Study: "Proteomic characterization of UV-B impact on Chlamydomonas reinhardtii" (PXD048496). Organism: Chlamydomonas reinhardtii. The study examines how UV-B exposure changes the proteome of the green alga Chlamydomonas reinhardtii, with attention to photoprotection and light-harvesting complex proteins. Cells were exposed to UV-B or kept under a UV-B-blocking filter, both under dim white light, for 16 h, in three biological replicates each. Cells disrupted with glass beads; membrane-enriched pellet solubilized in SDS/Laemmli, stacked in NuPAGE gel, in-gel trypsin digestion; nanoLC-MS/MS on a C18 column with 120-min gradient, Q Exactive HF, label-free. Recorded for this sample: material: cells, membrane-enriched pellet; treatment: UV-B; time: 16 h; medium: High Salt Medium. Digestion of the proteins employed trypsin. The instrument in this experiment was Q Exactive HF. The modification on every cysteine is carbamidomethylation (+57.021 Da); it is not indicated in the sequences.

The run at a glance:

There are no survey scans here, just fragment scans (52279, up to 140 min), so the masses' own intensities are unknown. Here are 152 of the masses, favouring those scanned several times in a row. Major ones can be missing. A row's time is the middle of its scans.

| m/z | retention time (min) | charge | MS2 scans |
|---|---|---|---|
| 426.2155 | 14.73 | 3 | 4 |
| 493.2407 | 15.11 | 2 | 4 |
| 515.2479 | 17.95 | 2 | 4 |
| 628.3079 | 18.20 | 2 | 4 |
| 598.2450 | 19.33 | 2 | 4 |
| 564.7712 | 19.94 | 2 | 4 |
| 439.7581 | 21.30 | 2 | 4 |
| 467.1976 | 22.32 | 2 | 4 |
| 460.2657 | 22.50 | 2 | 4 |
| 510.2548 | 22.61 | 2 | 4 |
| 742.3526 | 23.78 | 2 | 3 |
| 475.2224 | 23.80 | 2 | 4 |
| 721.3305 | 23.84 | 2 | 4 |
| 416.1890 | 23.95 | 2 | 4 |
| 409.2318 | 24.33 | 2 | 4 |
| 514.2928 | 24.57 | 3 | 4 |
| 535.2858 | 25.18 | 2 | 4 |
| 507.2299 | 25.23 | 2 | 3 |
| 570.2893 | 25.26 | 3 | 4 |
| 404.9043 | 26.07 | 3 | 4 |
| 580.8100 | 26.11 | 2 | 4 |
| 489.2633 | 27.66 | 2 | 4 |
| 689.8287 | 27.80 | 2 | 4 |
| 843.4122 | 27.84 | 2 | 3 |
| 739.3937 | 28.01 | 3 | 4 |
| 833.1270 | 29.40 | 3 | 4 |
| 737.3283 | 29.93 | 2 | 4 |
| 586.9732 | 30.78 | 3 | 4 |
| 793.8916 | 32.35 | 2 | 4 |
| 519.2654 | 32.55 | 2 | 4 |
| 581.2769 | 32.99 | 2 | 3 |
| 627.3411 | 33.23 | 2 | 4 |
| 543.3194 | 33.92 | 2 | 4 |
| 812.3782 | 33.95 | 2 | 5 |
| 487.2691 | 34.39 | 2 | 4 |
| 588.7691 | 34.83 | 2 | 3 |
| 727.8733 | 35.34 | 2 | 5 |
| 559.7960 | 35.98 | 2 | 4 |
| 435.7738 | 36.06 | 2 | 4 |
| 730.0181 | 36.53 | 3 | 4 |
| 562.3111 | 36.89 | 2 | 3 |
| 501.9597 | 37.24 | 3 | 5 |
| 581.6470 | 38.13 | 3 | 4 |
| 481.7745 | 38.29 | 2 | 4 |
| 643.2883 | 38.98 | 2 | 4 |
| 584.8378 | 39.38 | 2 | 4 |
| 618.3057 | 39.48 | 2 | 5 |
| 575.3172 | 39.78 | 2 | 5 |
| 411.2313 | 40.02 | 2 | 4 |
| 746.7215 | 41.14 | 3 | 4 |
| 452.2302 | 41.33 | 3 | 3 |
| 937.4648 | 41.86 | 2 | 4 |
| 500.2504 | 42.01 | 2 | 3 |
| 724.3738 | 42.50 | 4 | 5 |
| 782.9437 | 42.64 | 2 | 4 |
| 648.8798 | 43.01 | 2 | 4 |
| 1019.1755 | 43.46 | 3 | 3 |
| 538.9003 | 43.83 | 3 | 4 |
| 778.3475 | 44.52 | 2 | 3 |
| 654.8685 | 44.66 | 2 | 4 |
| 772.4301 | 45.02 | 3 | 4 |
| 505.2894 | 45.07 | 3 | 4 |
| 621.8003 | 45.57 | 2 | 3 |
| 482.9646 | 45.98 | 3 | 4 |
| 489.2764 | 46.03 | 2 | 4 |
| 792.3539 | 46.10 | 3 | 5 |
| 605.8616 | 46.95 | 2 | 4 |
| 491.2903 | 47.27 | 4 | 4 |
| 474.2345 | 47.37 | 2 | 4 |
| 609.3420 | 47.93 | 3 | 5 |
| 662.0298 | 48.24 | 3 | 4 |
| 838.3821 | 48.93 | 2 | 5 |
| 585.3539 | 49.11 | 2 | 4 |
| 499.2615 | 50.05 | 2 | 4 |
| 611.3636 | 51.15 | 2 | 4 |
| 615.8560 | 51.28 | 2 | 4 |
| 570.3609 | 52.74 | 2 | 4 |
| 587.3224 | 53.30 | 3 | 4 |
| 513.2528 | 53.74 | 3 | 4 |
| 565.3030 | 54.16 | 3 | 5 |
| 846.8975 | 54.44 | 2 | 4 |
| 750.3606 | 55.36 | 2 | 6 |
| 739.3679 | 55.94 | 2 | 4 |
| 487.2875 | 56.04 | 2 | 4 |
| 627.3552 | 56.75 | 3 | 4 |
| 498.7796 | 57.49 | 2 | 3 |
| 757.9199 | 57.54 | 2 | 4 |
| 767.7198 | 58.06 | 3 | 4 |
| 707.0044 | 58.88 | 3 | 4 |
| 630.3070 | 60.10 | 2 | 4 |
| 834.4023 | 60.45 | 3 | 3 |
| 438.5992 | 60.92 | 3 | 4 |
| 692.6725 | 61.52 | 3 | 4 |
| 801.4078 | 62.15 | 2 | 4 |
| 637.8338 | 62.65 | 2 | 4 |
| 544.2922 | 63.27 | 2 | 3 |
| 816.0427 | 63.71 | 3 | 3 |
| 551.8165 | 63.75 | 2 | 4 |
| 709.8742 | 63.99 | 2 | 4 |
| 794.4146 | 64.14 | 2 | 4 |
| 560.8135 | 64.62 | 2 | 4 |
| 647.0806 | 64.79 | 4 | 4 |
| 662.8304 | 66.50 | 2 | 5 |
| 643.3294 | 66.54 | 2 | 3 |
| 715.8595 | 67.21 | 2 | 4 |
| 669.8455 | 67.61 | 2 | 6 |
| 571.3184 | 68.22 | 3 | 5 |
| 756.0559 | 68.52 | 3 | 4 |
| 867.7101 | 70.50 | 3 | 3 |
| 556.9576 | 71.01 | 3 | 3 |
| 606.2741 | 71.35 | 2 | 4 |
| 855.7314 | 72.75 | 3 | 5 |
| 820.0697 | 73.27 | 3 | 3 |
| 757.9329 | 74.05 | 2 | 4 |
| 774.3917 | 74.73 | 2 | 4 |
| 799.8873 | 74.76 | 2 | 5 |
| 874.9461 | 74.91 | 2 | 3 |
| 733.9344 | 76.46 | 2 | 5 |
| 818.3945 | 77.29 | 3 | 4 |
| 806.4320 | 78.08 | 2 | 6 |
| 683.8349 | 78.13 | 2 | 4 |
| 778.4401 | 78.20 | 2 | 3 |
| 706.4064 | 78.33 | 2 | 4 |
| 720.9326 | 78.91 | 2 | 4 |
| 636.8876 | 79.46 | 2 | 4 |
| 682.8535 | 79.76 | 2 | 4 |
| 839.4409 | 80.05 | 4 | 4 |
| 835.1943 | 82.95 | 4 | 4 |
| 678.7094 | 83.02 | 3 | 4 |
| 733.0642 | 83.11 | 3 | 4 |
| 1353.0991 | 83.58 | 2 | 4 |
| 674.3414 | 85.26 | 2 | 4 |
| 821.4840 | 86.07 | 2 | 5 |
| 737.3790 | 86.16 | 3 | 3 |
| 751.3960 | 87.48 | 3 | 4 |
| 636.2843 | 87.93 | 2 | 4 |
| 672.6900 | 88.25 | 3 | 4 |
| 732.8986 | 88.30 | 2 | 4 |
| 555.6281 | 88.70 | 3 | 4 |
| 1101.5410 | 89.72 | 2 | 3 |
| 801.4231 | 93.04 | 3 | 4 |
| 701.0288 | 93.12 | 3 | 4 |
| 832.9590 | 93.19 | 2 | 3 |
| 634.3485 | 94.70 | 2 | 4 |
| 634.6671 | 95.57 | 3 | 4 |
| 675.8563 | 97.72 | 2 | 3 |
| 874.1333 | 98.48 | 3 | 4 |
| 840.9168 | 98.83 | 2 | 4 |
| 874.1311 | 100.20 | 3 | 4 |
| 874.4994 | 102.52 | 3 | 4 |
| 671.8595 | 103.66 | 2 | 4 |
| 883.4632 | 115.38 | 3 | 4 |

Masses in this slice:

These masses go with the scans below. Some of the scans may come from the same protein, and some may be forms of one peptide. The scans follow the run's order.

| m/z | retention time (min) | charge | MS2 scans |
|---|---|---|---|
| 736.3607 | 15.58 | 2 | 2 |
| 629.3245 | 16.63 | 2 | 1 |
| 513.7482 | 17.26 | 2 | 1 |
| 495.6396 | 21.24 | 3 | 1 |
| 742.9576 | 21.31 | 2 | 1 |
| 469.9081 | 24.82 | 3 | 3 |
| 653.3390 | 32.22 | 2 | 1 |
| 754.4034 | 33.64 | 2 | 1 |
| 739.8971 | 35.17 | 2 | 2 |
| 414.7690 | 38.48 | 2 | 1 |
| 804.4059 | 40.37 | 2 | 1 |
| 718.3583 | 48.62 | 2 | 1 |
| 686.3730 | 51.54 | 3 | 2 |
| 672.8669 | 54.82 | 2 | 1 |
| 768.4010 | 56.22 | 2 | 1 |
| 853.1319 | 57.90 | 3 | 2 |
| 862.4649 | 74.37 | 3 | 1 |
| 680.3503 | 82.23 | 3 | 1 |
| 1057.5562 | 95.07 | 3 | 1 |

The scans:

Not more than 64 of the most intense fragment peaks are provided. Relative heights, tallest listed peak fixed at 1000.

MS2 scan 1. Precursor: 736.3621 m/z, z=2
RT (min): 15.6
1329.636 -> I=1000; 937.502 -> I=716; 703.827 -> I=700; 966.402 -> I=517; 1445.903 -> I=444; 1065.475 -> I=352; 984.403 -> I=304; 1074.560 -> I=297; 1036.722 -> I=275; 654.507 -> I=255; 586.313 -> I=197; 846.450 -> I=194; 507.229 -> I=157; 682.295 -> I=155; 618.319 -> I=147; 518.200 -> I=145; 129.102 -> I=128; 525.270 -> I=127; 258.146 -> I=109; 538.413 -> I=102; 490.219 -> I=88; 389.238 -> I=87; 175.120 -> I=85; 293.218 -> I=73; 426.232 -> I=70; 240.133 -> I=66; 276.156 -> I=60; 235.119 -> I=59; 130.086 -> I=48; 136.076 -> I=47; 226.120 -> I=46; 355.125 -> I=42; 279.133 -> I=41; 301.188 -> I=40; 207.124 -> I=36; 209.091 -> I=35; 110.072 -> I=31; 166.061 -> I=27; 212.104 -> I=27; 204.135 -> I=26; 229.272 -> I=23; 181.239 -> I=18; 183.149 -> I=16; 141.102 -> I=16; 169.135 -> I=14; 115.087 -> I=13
ID: ADNPHFTNSVLEK - 0.99
From: Chloroplast nucleosome assembly protein-like (cnapl, A2BCY1)
Identified fragments:
276.156  y2 +EK
389.238  y3 +L
937.502  y8
1074.560  y9 +H
586.313  y10++ +P
682.295  b6
129.102  y1-H2O
130.086  y1-NH3
258.146  y2-H2O
518.200  b5-NH3
966.402  b9-H2O
1065.475  b10-H2O
207.124  int. PH-CO
212.104  int. NP
235.119  int. PH
110.072  immonium H

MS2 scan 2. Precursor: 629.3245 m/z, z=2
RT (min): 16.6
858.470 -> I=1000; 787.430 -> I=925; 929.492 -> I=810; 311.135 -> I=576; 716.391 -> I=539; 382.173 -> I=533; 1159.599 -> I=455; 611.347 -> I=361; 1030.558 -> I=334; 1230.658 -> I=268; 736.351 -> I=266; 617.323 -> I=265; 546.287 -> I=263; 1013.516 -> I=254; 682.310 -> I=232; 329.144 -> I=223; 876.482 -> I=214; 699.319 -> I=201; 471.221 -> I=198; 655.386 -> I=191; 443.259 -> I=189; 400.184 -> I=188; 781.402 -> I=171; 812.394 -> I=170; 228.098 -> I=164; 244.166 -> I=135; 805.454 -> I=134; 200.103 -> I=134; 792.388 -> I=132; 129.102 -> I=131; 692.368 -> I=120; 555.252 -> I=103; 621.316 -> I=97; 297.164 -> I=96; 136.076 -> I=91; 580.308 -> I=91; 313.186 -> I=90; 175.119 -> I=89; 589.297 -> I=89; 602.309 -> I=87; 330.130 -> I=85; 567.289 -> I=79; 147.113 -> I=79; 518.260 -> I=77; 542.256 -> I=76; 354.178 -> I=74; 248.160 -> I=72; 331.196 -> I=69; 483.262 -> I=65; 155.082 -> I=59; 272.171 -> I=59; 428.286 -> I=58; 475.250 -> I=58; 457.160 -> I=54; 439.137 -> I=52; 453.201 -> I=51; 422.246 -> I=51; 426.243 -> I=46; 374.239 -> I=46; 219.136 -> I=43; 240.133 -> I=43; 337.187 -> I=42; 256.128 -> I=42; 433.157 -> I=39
ID: (+27.99)-GAATAAAVANTSPK - 0.85
From: Uncharacterized protein (CHLRE_09g392867v5, A0A2K3DCH9)
Identified fragments:
147.113  y1 +K
244.166  y2 +P
331.196  y3 +S
546.287  y5 +NT
617.323  y6 +A
716.391  y7 +V
787.430  y8 +A
858.470  y9 +A
1030.558  y11 +TA
228.098  b3 +(+27.99)-GAA
329.144  b4 +T
400.184  b5 +A
471.221  b6 +A
542.256  b7 +A
129.102  y1-H2O
313.186  y3-H2O
1013.516  y11-NH3
311.135  b4-H2O
382.173  b5-H2O
200.103  a3

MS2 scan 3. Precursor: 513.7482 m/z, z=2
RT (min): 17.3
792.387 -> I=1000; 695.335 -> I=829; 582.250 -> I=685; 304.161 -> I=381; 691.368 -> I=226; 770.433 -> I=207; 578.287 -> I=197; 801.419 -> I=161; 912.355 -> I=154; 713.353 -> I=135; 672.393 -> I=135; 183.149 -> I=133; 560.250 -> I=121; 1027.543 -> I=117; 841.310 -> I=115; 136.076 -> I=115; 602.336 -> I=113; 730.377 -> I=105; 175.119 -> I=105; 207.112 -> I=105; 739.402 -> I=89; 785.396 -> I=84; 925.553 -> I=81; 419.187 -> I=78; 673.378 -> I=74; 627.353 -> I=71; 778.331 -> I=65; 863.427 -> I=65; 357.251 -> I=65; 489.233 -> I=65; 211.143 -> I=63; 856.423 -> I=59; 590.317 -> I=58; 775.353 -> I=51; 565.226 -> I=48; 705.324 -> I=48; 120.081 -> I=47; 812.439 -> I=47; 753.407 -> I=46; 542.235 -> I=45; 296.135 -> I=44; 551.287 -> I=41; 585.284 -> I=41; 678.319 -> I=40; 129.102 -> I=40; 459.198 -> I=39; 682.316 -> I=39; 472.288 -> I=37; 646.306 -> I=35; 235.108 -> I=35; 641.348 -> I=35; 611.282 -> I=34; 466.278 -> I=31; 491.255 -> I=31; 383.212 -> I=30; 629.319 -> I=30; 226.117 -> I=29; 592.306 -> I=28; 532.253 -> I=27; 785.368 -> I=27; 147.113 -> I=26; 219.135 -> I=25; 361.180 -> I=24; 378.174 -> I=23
ID: YAPLYDER - 0.99
From: Chloroplast nucleosome assembly protein-like (cnapl, A2BCY1)
Identified fragments:
175.119  y1 +R
304.161  y2 +E
419.187  y3 +D
582.250  y4 +Y
695.335  y5 +L
792.387  y6 +P
863.427  y7 +A
235.108  b2 +YA
565.226  y4-NH3
775.353  y6-NH3
705.324  b6-H2O
207.112  a2
183.149  int. PL-CO
211.143  int. PL
489.233  int. PLYD
136.076  immonium Y

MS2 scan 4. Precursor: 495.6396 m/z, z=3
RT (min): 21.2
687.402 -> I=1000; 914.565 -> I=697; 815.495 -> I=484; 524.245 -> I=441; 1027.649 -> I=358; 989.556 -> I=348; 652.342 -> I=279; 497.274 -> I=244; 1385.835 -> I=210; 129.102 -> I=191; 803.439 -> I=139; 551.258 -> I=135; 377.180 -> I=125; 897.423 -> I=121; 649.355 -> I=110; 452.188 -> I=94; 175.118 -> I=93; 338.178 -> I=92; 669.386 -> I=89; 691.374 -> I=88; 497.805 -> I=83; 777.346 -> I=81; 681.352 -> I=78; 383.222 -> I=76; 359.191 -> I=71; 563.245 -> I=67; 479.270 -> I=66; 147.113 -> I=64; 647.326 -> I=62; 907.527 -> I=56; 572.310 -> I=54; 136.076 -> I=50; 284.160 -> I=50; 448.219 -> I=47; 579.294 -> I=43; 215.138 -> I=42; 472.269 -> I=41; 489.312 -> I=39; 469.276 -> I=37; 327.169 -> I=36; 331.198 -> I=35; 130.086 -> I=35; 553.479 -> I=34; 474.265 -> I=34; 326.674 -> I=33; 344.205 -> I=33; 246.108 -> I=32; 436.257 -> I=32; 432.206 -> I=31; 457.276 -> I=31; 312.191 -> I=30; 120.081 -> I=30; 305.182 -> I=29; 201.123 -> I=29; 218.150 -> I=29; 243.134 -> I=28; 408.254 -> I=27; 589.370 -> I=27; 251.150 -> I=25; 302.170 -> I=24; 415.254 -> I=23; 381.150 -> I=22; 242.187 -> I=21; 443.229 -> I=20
ID: VGSTLIVKPTIASAK - 0.99
From: Uncharacterized protein (CHLRE_09g392867v5, A0A2K3DCH9)
Identified fragments:
147.113  y1 +K
218.150  y2 +A
305.182  y3 +S
687.402  y7
344.205  y7++
815.495  y8 +K
408.254  y8++
914.565  y9 +V
1027.649  y10 +I
1385.835  y14
130.086  y1-NH3
201.123  y2-NH3
359.191  y4-NH3
669.386  y7-H2O
327.169  b4-H2O
129.102  a2
215.138  int. TL
246.108  int. GST
284.160  int. STL-H2O
302.170  int. STL
312.191  int. PTI
415.254  int. STLI

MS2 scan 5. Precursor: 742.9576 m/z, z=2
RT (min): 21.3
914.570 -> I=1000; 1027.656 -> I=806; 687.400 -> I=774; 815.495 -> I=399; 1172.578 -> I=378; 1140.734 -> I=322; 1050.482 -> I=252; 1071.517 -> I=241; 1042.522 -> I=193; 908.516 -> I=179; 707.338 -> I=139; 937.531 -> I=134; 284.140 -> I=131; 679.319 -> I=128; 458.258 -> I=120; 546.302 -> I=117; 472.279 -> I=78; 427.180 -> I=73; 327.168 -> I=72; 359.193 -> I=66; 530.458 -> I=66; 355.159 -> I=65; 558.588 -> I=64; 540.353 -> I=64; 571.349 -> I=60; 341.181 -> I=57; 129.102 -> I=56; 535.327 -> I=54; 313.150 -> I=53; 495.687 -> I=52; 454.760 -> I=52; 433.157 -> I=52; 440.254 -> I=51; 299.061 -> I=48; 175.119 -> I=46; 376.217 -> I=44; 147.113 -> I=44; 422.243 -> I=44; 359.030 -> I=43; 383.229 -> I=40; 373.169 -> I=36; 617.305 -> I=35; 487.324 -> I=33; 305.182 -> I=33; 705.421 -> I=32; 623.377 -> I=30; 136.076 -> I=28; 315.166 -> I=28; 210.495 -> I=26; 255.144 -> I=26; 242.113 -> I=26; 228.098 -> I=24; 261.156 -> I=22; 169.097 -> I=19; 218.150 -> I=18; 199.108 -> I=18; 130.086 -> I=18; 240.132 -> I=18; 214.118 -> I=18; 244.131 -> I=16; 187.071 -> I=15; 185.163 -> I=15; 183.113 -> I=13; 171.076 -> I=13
Same neutral mass as scan 4, at another charge and at about the same time. The peaks in common include that scan's y1, y2, y3, y7, y8, y9 and y10.
ID: VGSTLIVKPTIASAK - 0.99
From: Uncharacterized protein (CHLRE_09g392867v5, A0A2K3DCH9)
Identified fragments:
147.113  y1 +K
218.150  y2 +A
305.182  y3 +S
376.217  y4 +A
687.400  y7 +PTI
815.495  y8 +K
914.570  y9 +V
1027.656  y10 +I
1140.734  y11 +L
244.131  b3 +VGS
458.258  b5 +TL
571.349  b6 +I
130.086  y1-NH3
359.193  y4-NH3
472.279  y5-NH3
327.168  b4-H2O
440.254  b5-H2O
129.102  a2
199.108  int. PT
383.229  int. PTIA

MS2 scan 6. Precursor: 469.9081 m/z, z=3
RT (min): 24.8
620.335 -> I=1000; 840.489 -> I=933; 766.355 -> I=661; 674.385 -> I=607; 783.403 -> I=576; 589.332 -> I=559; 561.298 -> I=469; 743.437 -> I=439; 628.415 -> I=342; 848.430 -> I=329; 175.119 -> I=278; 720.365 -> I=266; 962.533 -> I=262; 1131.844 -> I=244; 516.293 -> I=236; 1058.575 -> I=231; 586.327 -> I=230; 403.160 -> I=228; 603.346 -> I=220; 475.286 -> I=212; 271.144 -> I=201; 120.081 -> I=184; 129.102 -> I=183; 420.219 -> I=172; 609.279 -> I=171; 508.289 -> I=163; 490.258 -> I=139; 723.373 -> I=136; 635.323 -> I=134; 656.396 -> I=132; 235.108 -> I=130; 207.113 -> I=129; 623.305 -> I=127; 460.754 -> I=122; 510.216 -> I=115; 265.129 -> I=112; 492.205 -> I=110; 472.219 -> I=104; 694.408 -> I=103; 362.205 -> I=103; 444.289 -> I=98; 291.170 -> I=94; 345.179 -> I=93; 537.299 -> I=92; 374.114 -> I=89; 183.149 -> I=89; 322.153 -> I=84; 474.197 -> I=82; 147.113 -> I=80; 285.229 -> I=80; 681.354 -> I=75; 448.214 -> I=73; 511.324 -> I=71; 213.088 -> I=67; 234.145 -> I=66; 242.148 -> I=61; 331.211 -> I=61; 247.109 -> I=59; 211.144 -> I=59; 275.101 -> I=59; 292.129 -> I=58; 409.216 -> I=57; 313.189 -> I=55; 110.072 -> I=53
ID: EYQAELAQLQSK - 0.99
From: Chloroplast nucleosome assembly protein-like (cnapl, A2BCY1)
Identified fragments:
147.113  y1 +K
234.145  y2 +S
362.205  y3 +Q
475.286  y4 +L
603.346  y5 +Q
674.385  y6 +A
492.205  b4
129.102  y1-H2O
345.179  y3-NH3
586.327  y5-NH3
275.101  b2-H2O
403.160  b3-H2O
474.197  b4-H2O

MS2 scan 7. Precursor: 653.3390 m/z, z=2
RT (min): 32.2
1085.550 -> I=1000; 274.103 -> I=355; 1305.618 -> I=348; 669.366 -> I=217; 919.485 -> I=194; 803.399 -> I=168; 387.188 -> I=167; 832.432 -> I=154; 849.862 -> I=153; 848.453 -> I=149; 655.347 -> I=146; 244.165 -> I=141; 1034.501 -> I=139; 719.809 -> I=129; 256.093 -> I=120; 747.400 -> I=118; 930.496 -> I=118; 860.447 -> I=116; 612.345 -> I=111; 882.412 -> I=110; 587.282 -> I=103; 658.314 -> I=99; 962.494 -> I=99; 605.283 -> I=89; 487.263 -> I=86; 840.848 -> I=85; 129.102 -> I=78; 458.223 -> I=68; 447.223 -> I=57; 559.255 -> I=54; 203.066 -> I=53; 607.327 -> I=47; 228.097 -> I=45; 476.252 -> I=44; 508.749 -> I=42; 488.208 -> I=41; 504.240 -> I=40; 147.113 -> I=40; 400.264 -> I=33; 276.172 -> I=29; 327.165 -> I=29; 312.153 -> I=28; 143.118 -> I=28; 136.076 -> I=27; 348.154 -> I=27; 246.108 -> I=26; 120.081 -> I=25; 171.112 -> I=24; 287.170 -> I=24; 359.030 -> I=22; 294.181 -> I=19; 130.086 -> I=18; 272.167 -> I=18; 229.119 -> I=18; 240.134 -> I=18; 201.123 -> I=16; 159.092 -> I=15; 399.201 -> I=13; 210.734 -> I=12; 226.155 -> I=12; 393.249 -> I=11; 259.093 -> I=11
ID: (+27.99)-SSALATGPSYVPK - 0.90
From: Uncharacterized protein (CHLRE_09g392867v5, A0A2K3DCH9)
Identified fragments:
147.113  y1 +K
244.165  y2 +P
747.400  y7
848.453  y8 +T
919.485  y9 +A
203.066  b2 +(+27.99)-SS
274.103  b3 +A
387.188  b4 +L
458.223  b5 +A
129.102  y1-H2O
130.086  y1-NH3
226.155  y2-H2O
256.093  b3-H2O
246.108  a3
327.165  int. ATGP
348.154  int. PSY
447.223  int. PSYV
136.076  immonium Y

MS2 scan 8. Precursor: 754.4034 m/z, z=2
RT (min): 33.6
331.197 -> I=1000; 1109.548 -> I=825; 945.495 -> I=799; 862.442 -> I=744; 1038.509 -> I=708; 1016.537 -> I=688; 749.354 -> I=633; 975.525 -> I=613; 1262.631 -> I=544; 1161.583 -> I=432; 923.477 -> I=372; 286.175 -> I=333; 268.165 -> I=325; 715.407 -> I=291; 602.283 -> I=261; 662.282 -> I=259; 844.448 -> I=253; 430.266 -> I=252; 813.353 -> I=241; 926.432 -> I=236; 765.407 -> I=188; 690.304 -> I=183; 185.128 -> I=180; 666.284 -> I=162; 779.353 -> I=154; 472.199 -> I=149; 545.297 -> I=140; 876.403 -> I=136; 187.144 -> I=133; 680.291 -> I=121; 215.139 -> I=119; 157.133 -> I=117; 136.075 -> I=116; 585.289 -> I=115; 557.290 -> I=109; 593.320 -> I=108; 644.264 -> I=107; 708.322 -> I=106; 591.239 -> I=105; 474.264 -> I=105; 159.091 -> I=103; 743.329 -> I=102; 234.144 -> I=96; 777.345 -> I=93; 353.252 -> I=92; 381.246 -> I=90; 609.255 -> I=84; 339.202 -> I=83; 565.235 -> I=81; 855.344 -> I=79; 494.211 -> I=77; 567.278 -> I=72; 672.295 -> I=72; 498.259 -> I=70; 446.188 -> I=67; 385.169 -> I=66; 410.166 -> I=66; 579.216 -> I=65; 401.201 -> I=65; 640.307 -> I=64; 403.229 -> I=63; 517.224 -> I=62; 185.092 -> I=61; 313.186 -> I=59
ID: ALTLADGTTAYVPSK - 0.99
From: Uncharacterized protein (CHLRE_09g392867v5, A0A2K3DCH9)
Identified fragments:
234.144  y2 +SK
331.197  y3 +P
430.266  y4 +V
593.320  y5 +Y
765.407  y7 +TA
923.477  y9 +GT
1038.509  y10 +D
1109.548  y11 +A
185.128  b2 +AL
286.175  b3 +T
844.448  b9
313.186  y3-H2O
268.165  b3-H2O
381.246  b4-H2O
157.133  a2
401.201  int. TLAD
136.075  immonium Y

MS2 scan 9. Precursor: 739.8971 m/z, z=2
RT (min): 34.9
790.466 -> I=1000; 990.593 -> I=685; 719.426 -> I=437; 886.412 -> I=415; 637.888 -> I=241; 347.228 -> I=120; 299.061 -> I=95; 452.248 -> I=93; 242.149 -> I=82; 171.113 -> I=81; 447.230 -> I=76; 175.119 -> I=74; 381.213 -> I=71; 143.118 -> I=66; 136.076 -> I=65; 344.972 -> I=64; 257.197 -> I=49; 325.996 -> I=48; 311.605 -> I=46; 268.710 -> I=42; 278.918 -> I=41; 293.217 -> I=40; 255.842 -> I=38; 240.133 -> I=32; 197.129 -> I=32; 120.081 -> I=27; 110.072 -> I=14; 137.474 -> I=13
ID: GLASCSLAGTTLTVK - 0.90
From: Uncharacterized protein (CHLRE_09g392867v5, A0A2K3DCH9)
Identified fragments:
347.228  y3 +TVK
719.426  y7
790.466  y8 +A
990.593  y10 +SL
171.113  b2 +GL
242.149  b3 +A
143.118  a2

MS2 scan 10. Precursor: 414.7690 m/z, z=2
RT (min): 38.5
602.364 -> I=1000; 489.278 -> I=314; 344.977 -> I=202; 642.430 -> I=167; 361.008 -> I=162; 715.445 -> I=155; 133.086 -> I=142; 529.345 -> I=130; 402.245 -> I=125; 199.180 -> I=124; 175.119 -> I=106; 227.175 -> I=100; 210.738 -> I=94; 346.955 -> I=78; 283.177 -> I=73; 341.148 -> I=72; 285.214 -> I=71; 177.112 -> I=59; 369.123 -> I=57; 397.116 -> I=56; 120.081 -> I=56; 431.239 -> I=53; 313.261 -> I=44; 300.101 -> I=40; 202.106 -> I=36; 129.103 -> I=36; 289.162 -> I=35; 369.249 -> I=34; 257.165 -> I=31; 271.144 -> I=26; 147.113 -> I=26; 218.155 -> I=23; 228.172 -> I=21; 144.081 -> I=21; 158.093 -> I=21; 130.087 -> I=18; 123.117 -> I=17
ID: LLLSLGGR - 0.99
From: VASt domain-containing protein (CHLRE_16g664050v5, A0A2K3CTR2)
Identified fragments:
175.119  y1 +R
289.162  y3 +GG
402.245  y4 +L
489.278  y5 +S
602.364  y6 +L
715.445  y7 +L
227.175  b2 +LL
158.093  y1-NH3
199.180  a2

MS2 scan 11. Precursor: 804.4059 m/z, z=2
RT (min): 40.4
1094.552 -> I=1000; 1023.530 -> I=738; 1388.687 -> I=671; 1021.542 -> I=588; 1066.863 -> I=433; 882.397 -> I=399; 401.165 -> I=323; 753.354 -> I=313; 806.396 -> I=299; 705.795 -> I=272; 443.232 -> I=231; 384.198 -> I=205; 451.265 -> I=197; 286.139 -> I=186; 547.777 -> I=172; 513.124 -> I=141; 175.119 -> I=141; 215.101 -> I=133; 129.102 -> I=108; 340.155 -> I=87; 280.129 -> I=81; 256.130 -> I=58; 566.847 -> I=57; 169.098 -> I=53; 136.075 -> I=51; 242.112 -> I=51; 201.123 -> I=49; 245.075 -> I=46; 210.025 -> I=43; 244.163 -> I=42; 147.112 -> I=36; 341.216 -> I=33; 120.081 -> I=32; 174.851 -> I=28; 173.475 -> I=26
ID: (+27.99)-SVADLANTNKDYLR - 0.80
From: Uncharacterized protein (CHLRE_09g392867v5, A0A2K3DCH9), if the peptide is right
Identified fragments:
175.119  y1 +R
451.265  y3 +YL
1023.530  y8
1094.552  y9 +A
547.777  y9++
215.101  b2 +(+27.99)-SV
286.139  b3 +A
401.165  b4 +D
136.075  immonium Y

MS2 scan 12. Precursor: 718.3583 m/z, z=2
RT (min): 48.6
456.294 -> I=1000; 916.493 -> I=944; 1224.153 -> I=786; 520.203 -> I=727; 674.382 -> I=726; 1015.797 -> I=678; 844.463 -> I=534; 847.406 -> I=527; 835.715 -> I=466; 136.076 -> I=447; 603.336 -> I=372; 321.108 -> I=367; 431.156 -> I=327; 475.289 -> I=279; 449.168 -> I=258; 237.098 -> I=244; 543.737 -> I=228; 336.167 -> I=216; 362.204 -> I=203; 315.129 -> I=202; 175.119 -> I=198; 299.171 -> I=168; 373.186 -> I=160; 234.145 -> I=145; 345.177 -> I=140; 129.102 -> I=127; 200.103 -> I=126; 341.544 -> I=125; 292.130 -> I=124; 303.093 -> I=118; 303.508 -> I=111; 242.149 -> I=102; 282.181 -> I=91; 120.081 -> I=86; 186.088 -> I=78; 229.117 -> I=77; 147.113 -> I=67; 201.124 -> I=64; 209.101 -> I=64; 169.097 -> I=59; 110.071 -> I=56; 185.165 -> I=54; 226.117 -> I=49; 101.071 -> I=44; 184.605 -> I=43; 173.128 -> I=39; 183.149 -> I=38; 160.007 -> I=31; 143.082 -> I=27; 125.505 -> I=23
Relative to scan 6, the neutral mass is about 28.00 Da heavier. Recurring here: that scan's y1, y2, y3, y4 and y6. Moved by the same mass: that scan's b4 to 520.203.
ID: (+27.99)-EYQAELAQLQSK - 0.85
From: Chloroplast nucleosome assembly protein-like (cnapl, A2BCY1)
Identified fragments:
147.113  y1 +K
234.145  y2 +S
362.204  y3 +Q
475.289  y4 +L
674.382  y6 +AQ
321.108  b2 +(+27.99)-EY
449.168  b3 +Q
520.203  b4 +A
129.102  y1-H2O
345.177  y3-NH3
303.093  b2-H2O
431.156  b3-H2O
200.103  int. QA
242.149  int. QL
292.130  int. YQ
101.071  immonium Q
136.076  immonium Y

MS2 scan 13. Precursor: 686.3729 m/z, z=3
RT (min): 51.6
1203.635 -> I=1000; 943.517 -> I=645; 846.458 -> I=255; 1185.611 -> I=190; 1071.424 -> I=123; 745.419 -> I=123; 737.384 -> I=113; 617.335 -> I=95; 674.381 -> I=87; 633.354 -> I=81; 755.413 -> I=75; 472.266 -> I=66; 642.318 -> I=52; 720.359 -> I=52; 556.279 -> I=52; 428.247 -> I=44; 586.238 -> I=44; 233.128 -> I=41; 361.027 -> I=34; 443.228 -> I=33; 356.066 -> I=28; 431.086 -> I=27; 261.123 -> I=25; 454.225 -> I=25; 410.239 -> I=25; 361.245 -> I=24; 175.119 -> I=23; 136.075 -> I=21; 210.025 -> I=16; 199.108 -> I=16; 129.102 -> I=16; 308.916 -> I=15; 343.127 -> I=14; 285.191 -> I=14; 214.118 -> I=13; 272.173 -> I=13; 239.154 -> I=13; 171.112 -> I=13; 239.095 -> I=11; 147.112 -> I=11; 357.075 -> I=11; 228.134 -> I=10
ID: VGGVGGTNLVPYPTATTISPR - 0.99
From: Uncharacterized protein (CHLRE_09g392867v5, A0A2K3DCH9)
Identified fragments:
175.119  y1 +R
272.173  y2 +P
674.381  y6
745.419  y7 +A
846.458  y8 +T
943.517  y9 +P
472.266  y9++
1203.635  y11 +PY
214.118  b3 +VGG
642.318  b8
755.413  b9 +L
228.134  y4-NH3++
1185.611  y11-H2O
737.384  b9-H2O
129.102  a2
171.112  int. PT-CO
199.108  int. PT
233.128  int. PY-CO
261.123  int. PY
428.247  int. TNLV
136.075  immonium Y

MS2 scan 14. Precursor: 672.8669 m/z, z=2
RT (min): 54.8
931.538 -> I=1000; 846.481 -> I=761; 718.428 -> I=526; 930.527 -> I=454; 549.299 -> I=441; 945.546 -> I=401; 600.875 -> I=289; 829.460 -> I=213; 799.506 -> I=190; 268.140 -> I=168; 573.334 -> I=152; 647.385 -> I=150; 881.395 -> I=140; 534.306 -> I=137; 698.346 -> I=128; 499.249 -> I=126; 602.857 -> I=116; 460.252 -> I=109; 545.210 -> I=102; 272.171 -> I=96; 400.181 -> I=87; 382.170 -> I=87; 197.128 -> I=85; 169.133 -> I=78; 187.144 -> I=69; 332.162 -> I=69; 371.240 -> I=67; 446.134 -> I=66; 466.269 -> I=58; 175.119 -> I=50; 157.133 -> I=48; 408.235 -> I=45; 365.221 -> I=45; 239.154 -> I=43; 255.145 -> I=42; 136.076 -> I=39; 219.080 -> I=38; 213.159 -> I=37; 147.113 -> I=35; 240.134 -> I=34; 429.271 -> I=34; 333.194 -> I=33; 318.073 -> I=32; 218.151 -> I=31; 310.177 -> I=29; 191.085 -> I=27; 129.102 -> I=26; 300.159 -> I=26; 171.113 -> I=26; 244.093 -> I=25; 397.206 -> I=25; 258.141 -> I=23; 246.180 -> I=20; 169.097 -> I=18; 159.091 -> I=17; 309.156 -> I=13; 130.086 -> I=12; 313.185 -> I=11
ID: (+27.99)-VGTNVQALYVPR - 0.65
From: Uncharacterized protein (CHLRE_09g392867v5, A0A2K3DCH9), if the peptide is right
Identified fragments:
175.119  y1 +R
272.171  y2 +P
371.240  y3 +V
534.306  y4 +Y
647.385  y5 +L
718.428  y6 +A
846.481  y7 +Q
945.546  y8 +V
400.181  b4
499.249  b5 +V
698.346  b7 +QA
255.145  y2-NH3
829.460  y7-NH3
382.170  b4-H2O
258.141  a3
169.133  int. VP-CO
197.128  int. VP
313.185  int. QAL
136.076  immonium Y

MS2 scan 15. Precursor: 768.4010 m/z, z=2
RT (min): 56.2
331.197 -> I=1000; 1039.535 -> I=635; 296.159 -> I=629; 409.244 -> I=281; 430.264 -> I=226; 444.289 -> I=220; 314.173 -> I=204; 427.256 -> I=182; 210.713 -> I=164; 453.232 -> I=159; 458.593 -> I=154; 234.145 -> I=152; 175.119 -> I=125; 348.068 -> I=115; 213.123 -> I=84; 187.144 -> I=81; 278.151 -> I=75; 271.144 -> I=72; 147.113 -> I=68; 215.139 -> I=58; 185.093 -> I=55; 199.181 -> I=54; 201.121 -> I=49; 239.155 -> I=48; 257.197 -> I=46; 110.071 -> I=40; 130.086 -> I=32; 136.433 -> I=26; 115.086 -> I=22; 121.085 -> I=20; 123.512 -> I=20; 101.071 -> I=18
Against scan 8, the neutral mass is about 28.00 Da heavier. Recurring here: scan 8's y2, y3 and y4. Moved by the same mass: scan 8's b2 to 213.123, b3 to 314.173.
ID: (+27.99)-ALTLADGTTAYVPSK - 0.90
From: Uncharacterized protein (CHLRE_09g392867v5, A0A2K3DCH9)
Identified fragments:
147.113  y1 +K
234.145  y2 +S
331.197  y3 +P
430.264  y4 +V
213.123  b2 +(+27.99)-AL
314.173  b3 +T
427.256  b4 +L
130.086  y1-NH3
296.159  b3-H2O
409.244  b4-H2O
185.093  int. PS
187.144  int. LT-CO
215.139  int. LT

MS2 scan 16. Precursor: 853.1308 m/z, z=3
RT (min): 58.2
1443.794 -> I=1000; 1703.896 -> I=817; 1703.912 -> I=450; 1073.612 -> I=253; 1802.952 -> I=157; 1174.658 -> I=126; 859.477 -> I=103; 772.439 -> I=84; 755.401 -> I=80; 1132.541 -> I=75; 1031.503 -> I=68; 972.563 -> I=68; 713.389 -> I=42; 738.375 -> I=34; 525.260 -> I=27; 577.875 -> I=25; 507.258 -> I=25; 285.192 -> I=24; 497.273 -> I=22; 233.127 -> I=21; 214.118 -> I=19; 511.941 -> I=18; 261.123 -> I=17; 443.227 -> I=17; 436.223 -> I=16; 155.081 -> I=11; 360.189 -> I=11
Compared with scan 13, the neutral mass is about 500.27 Da heavier. Recurring here: that scan's b3 and b9. Moved by the same mass: scan 13's y2 to 772.439 (y7 here), y6 to 1174.658 (y11 here), y9 to 1443.794 (y14 here), y11 to 1703.912 (y16 here).
ID: VGGVGGTNLVPYPTATTISPRPFGAK - 0.90
From: Uncharacterized protein (CHLRE_09g392867v5, A0A2K3DCH9)
Identified fragments:
772.439  y7
859.477  y8 +S
972.563  y9 +I
1073.612  y10 +T
1174.658  y11 +T
1443.794  y14 +PTA
1703.912  y16 +PY
214.118  b3 +VGG
755.401  b9
713.389  y14-H2O++
738.375  b9-NH3
233.127  int. PY-CO
261.123  int. PY
360.189  int. VPY

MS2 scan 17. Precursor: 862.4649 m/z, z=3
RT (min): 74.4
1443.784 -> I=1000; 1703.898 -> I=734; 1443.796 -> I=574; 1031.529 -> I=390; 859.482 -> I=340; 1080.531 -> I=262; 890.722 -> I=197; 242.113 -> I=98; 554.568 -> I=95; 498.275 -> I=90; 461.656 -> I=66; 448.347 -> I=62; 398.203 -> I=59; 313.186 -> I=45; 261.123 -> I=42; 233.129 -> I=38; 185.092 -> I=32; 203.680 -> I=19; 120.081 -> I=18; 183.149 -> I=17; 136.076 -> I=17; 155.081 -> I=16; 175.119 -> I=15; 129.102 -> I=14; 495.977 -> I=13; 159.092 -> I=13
ID: (+27.99)-VGGVGGTNLVPYPTATTISPRPFGAK - 0.35
From: Uncharacterized protein (CHLRE_09g392867v5, A0A2K3DCH9), if the peptide is right
Identified fragments:
859.482  y8
1443.796  y14
1703.898  y16 +PY
185.092  b2 +(+27.99)-VG
242.113  b3 +G
398.203  b5 +VG
129.102  y1-H2O
233.129  int. PY-CO
261.123  int. PY
120.081  immonium F
136.076  immonium Y

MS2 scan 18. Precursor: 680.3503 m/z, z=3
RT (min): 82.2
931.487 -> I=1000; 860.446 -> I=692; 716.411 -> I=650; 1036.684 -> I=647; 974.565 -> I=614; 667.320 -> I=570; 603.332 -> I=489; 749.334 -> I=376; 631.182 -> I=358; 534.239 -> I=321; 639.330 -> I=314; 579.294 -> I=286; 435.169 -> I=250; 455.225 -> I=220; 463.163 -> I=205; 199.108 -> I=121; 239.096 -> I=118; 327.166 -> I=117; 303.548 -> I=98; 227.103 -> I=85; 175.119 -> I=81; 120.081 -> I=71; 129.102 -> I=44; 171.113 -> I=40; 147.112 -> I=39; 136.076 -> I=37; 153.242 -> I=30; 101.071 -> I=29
ID: (+27.99)-AVQQLLSNPEAGAEDTVLR - 0.30
From: Uncharacterized protein (CHLRE_12g520600v5, A8J5Y7), if the peptide is right
Identified fragments:
175.119  y1 +R
860.446  y8
931.487  y9 +A
579.294  y11++ +PE
199.108  b2 +(+27.99)-AV
327.166  b3 +Q
455.225  b4 +Q
171.113  a2
101.071  immonium Q

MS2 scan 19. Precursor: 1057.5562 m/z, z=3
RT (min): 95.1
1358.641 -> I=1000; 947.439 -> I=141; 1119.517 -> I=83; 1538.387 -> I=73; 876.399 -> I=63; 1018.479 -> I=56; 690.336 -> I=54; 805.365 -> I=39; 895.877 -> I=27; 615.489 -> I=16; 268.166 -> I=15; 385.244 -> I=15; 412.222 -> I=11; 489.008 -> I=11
ID: ATLVAPTSVAFSLPAVSSLPAATAAADCNAAVR - 0.90
From: Uncharacterized protein (CHLRE_09g392867v5, A0A2K3DCH9)
Identified fragments:
690.336  y6
805.365  y7 +D
876.399  y8 +A
947.439  y9 +A
1018.479  y10 +A
1119.517  y11 +T
1358.641  y14 +PAA
385.244  b4
268.166  b3-H2O
412.222  int. PAATA

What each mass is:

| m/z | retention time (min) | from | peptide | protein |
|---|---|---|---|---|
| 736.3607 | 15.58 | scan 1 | ADNPHFTNSVLEK | cnapl |
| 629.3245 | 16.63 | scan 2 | (+27.99)-GAATAAAVANTSPK | Uncharacterized protein (A0A2K3DCH9) |
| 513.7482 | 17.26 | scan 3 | YAPLYDER | cnapl |
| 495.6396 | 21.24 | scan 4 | VGSTLIVKPTIASAK | Uncharacterized protein (A0A2K3DCH9) |
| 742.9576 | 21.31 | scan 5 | VGSTLIVKPTIASAK | Uncharacterized protein (A0A2K3DCH9) |
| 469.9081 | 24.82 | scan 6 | EYQAELAQLQSK | cnapl |
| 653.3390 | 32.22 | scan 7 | (+27.99)-SSALATGPSYVPK | Uncharacterized protein (A0A2K3DCH9) |
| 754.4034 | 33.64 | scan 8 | ALTLADGTTAYVPSK | Uncharacterized protein (A0A2K3DCH9) |
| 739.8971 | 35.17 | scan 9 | GLASCSLAGTTLTVK | Uncharacterized protein (A0A2K3DCH9) |
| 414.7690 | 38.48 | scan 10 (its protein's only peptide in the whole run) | LLLSLGGR | VASt domain-containing protein (A0A2K3CTR2) (rests on one peptide) |
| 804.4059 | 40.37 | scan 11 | (+27.99)-SVADLANTNKDYLR (uncertain) | Uncharacterized protein (A0A2K3DCH9), if the peptide is right |
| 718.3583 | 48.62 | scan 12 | (+27.99)-EYQAELAQLQSK | cnapl |
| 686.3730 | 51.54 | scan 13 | VGGVGGTNLVPYPTATTISPR | Uncharacterized protein (A0A2K3DCH9) |
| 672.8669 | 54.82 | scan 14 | (+27.99)-VGTNVQALYVPR (uncertain) | Uncharacterized protein (A0A2K3DCH9), if the peptide is right |
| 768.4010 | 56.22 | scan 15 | (+27.99)-ALTLADGTTAYVPSK | Uncharacterized protein (A0A2K3DCH9) |
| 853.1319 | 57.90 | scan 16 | VGGVGGTNLVPYPTATTISPRPFGAK | Uncharacterized protein (A0A2K3DCH9) |
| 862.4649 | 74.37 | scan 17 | (+27.99)-VGGVGGTNLVPYPTATTISPRPFGAK (only a guess) | Uncharacterized protein (A0A2K3DCH9), if the peptide is right |
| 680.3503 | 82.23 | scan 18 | (+27.99)-AVQQLLSNPEAGAEDTVLR (only a guess) | Uncharacterized protein (A8J5Y7), if the peptide is right |
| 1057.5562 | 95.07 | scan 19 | ATLVAPTSVAFSLPAVSSLPAATAAADCNAAVR | Uncharacterized protein (A0A2K3DCH9) |

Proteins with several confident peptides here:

- Scans 1, 3, 6 and 12: 3 peptides of Chloroplast nucleosome assembly protein-like (cnapl, A2BCY1). These scans cover residues 105-116, 121-128 and 206-218 of its 350 residues.
- Scans 2, 4, 5, 7, 8, 9, 13, 15, 16 and 19: 8 peptides of Uncharacterized protein (CHLRE_09g392867v5, A0A2K3DCH9). These scans cover residues 1195-1209, 2957-2970, 3196-3210, 3526-3584, 3744-3756 and 3845-3859 of its 4389 residues. Scans 11, 14 and 17 may belong here too.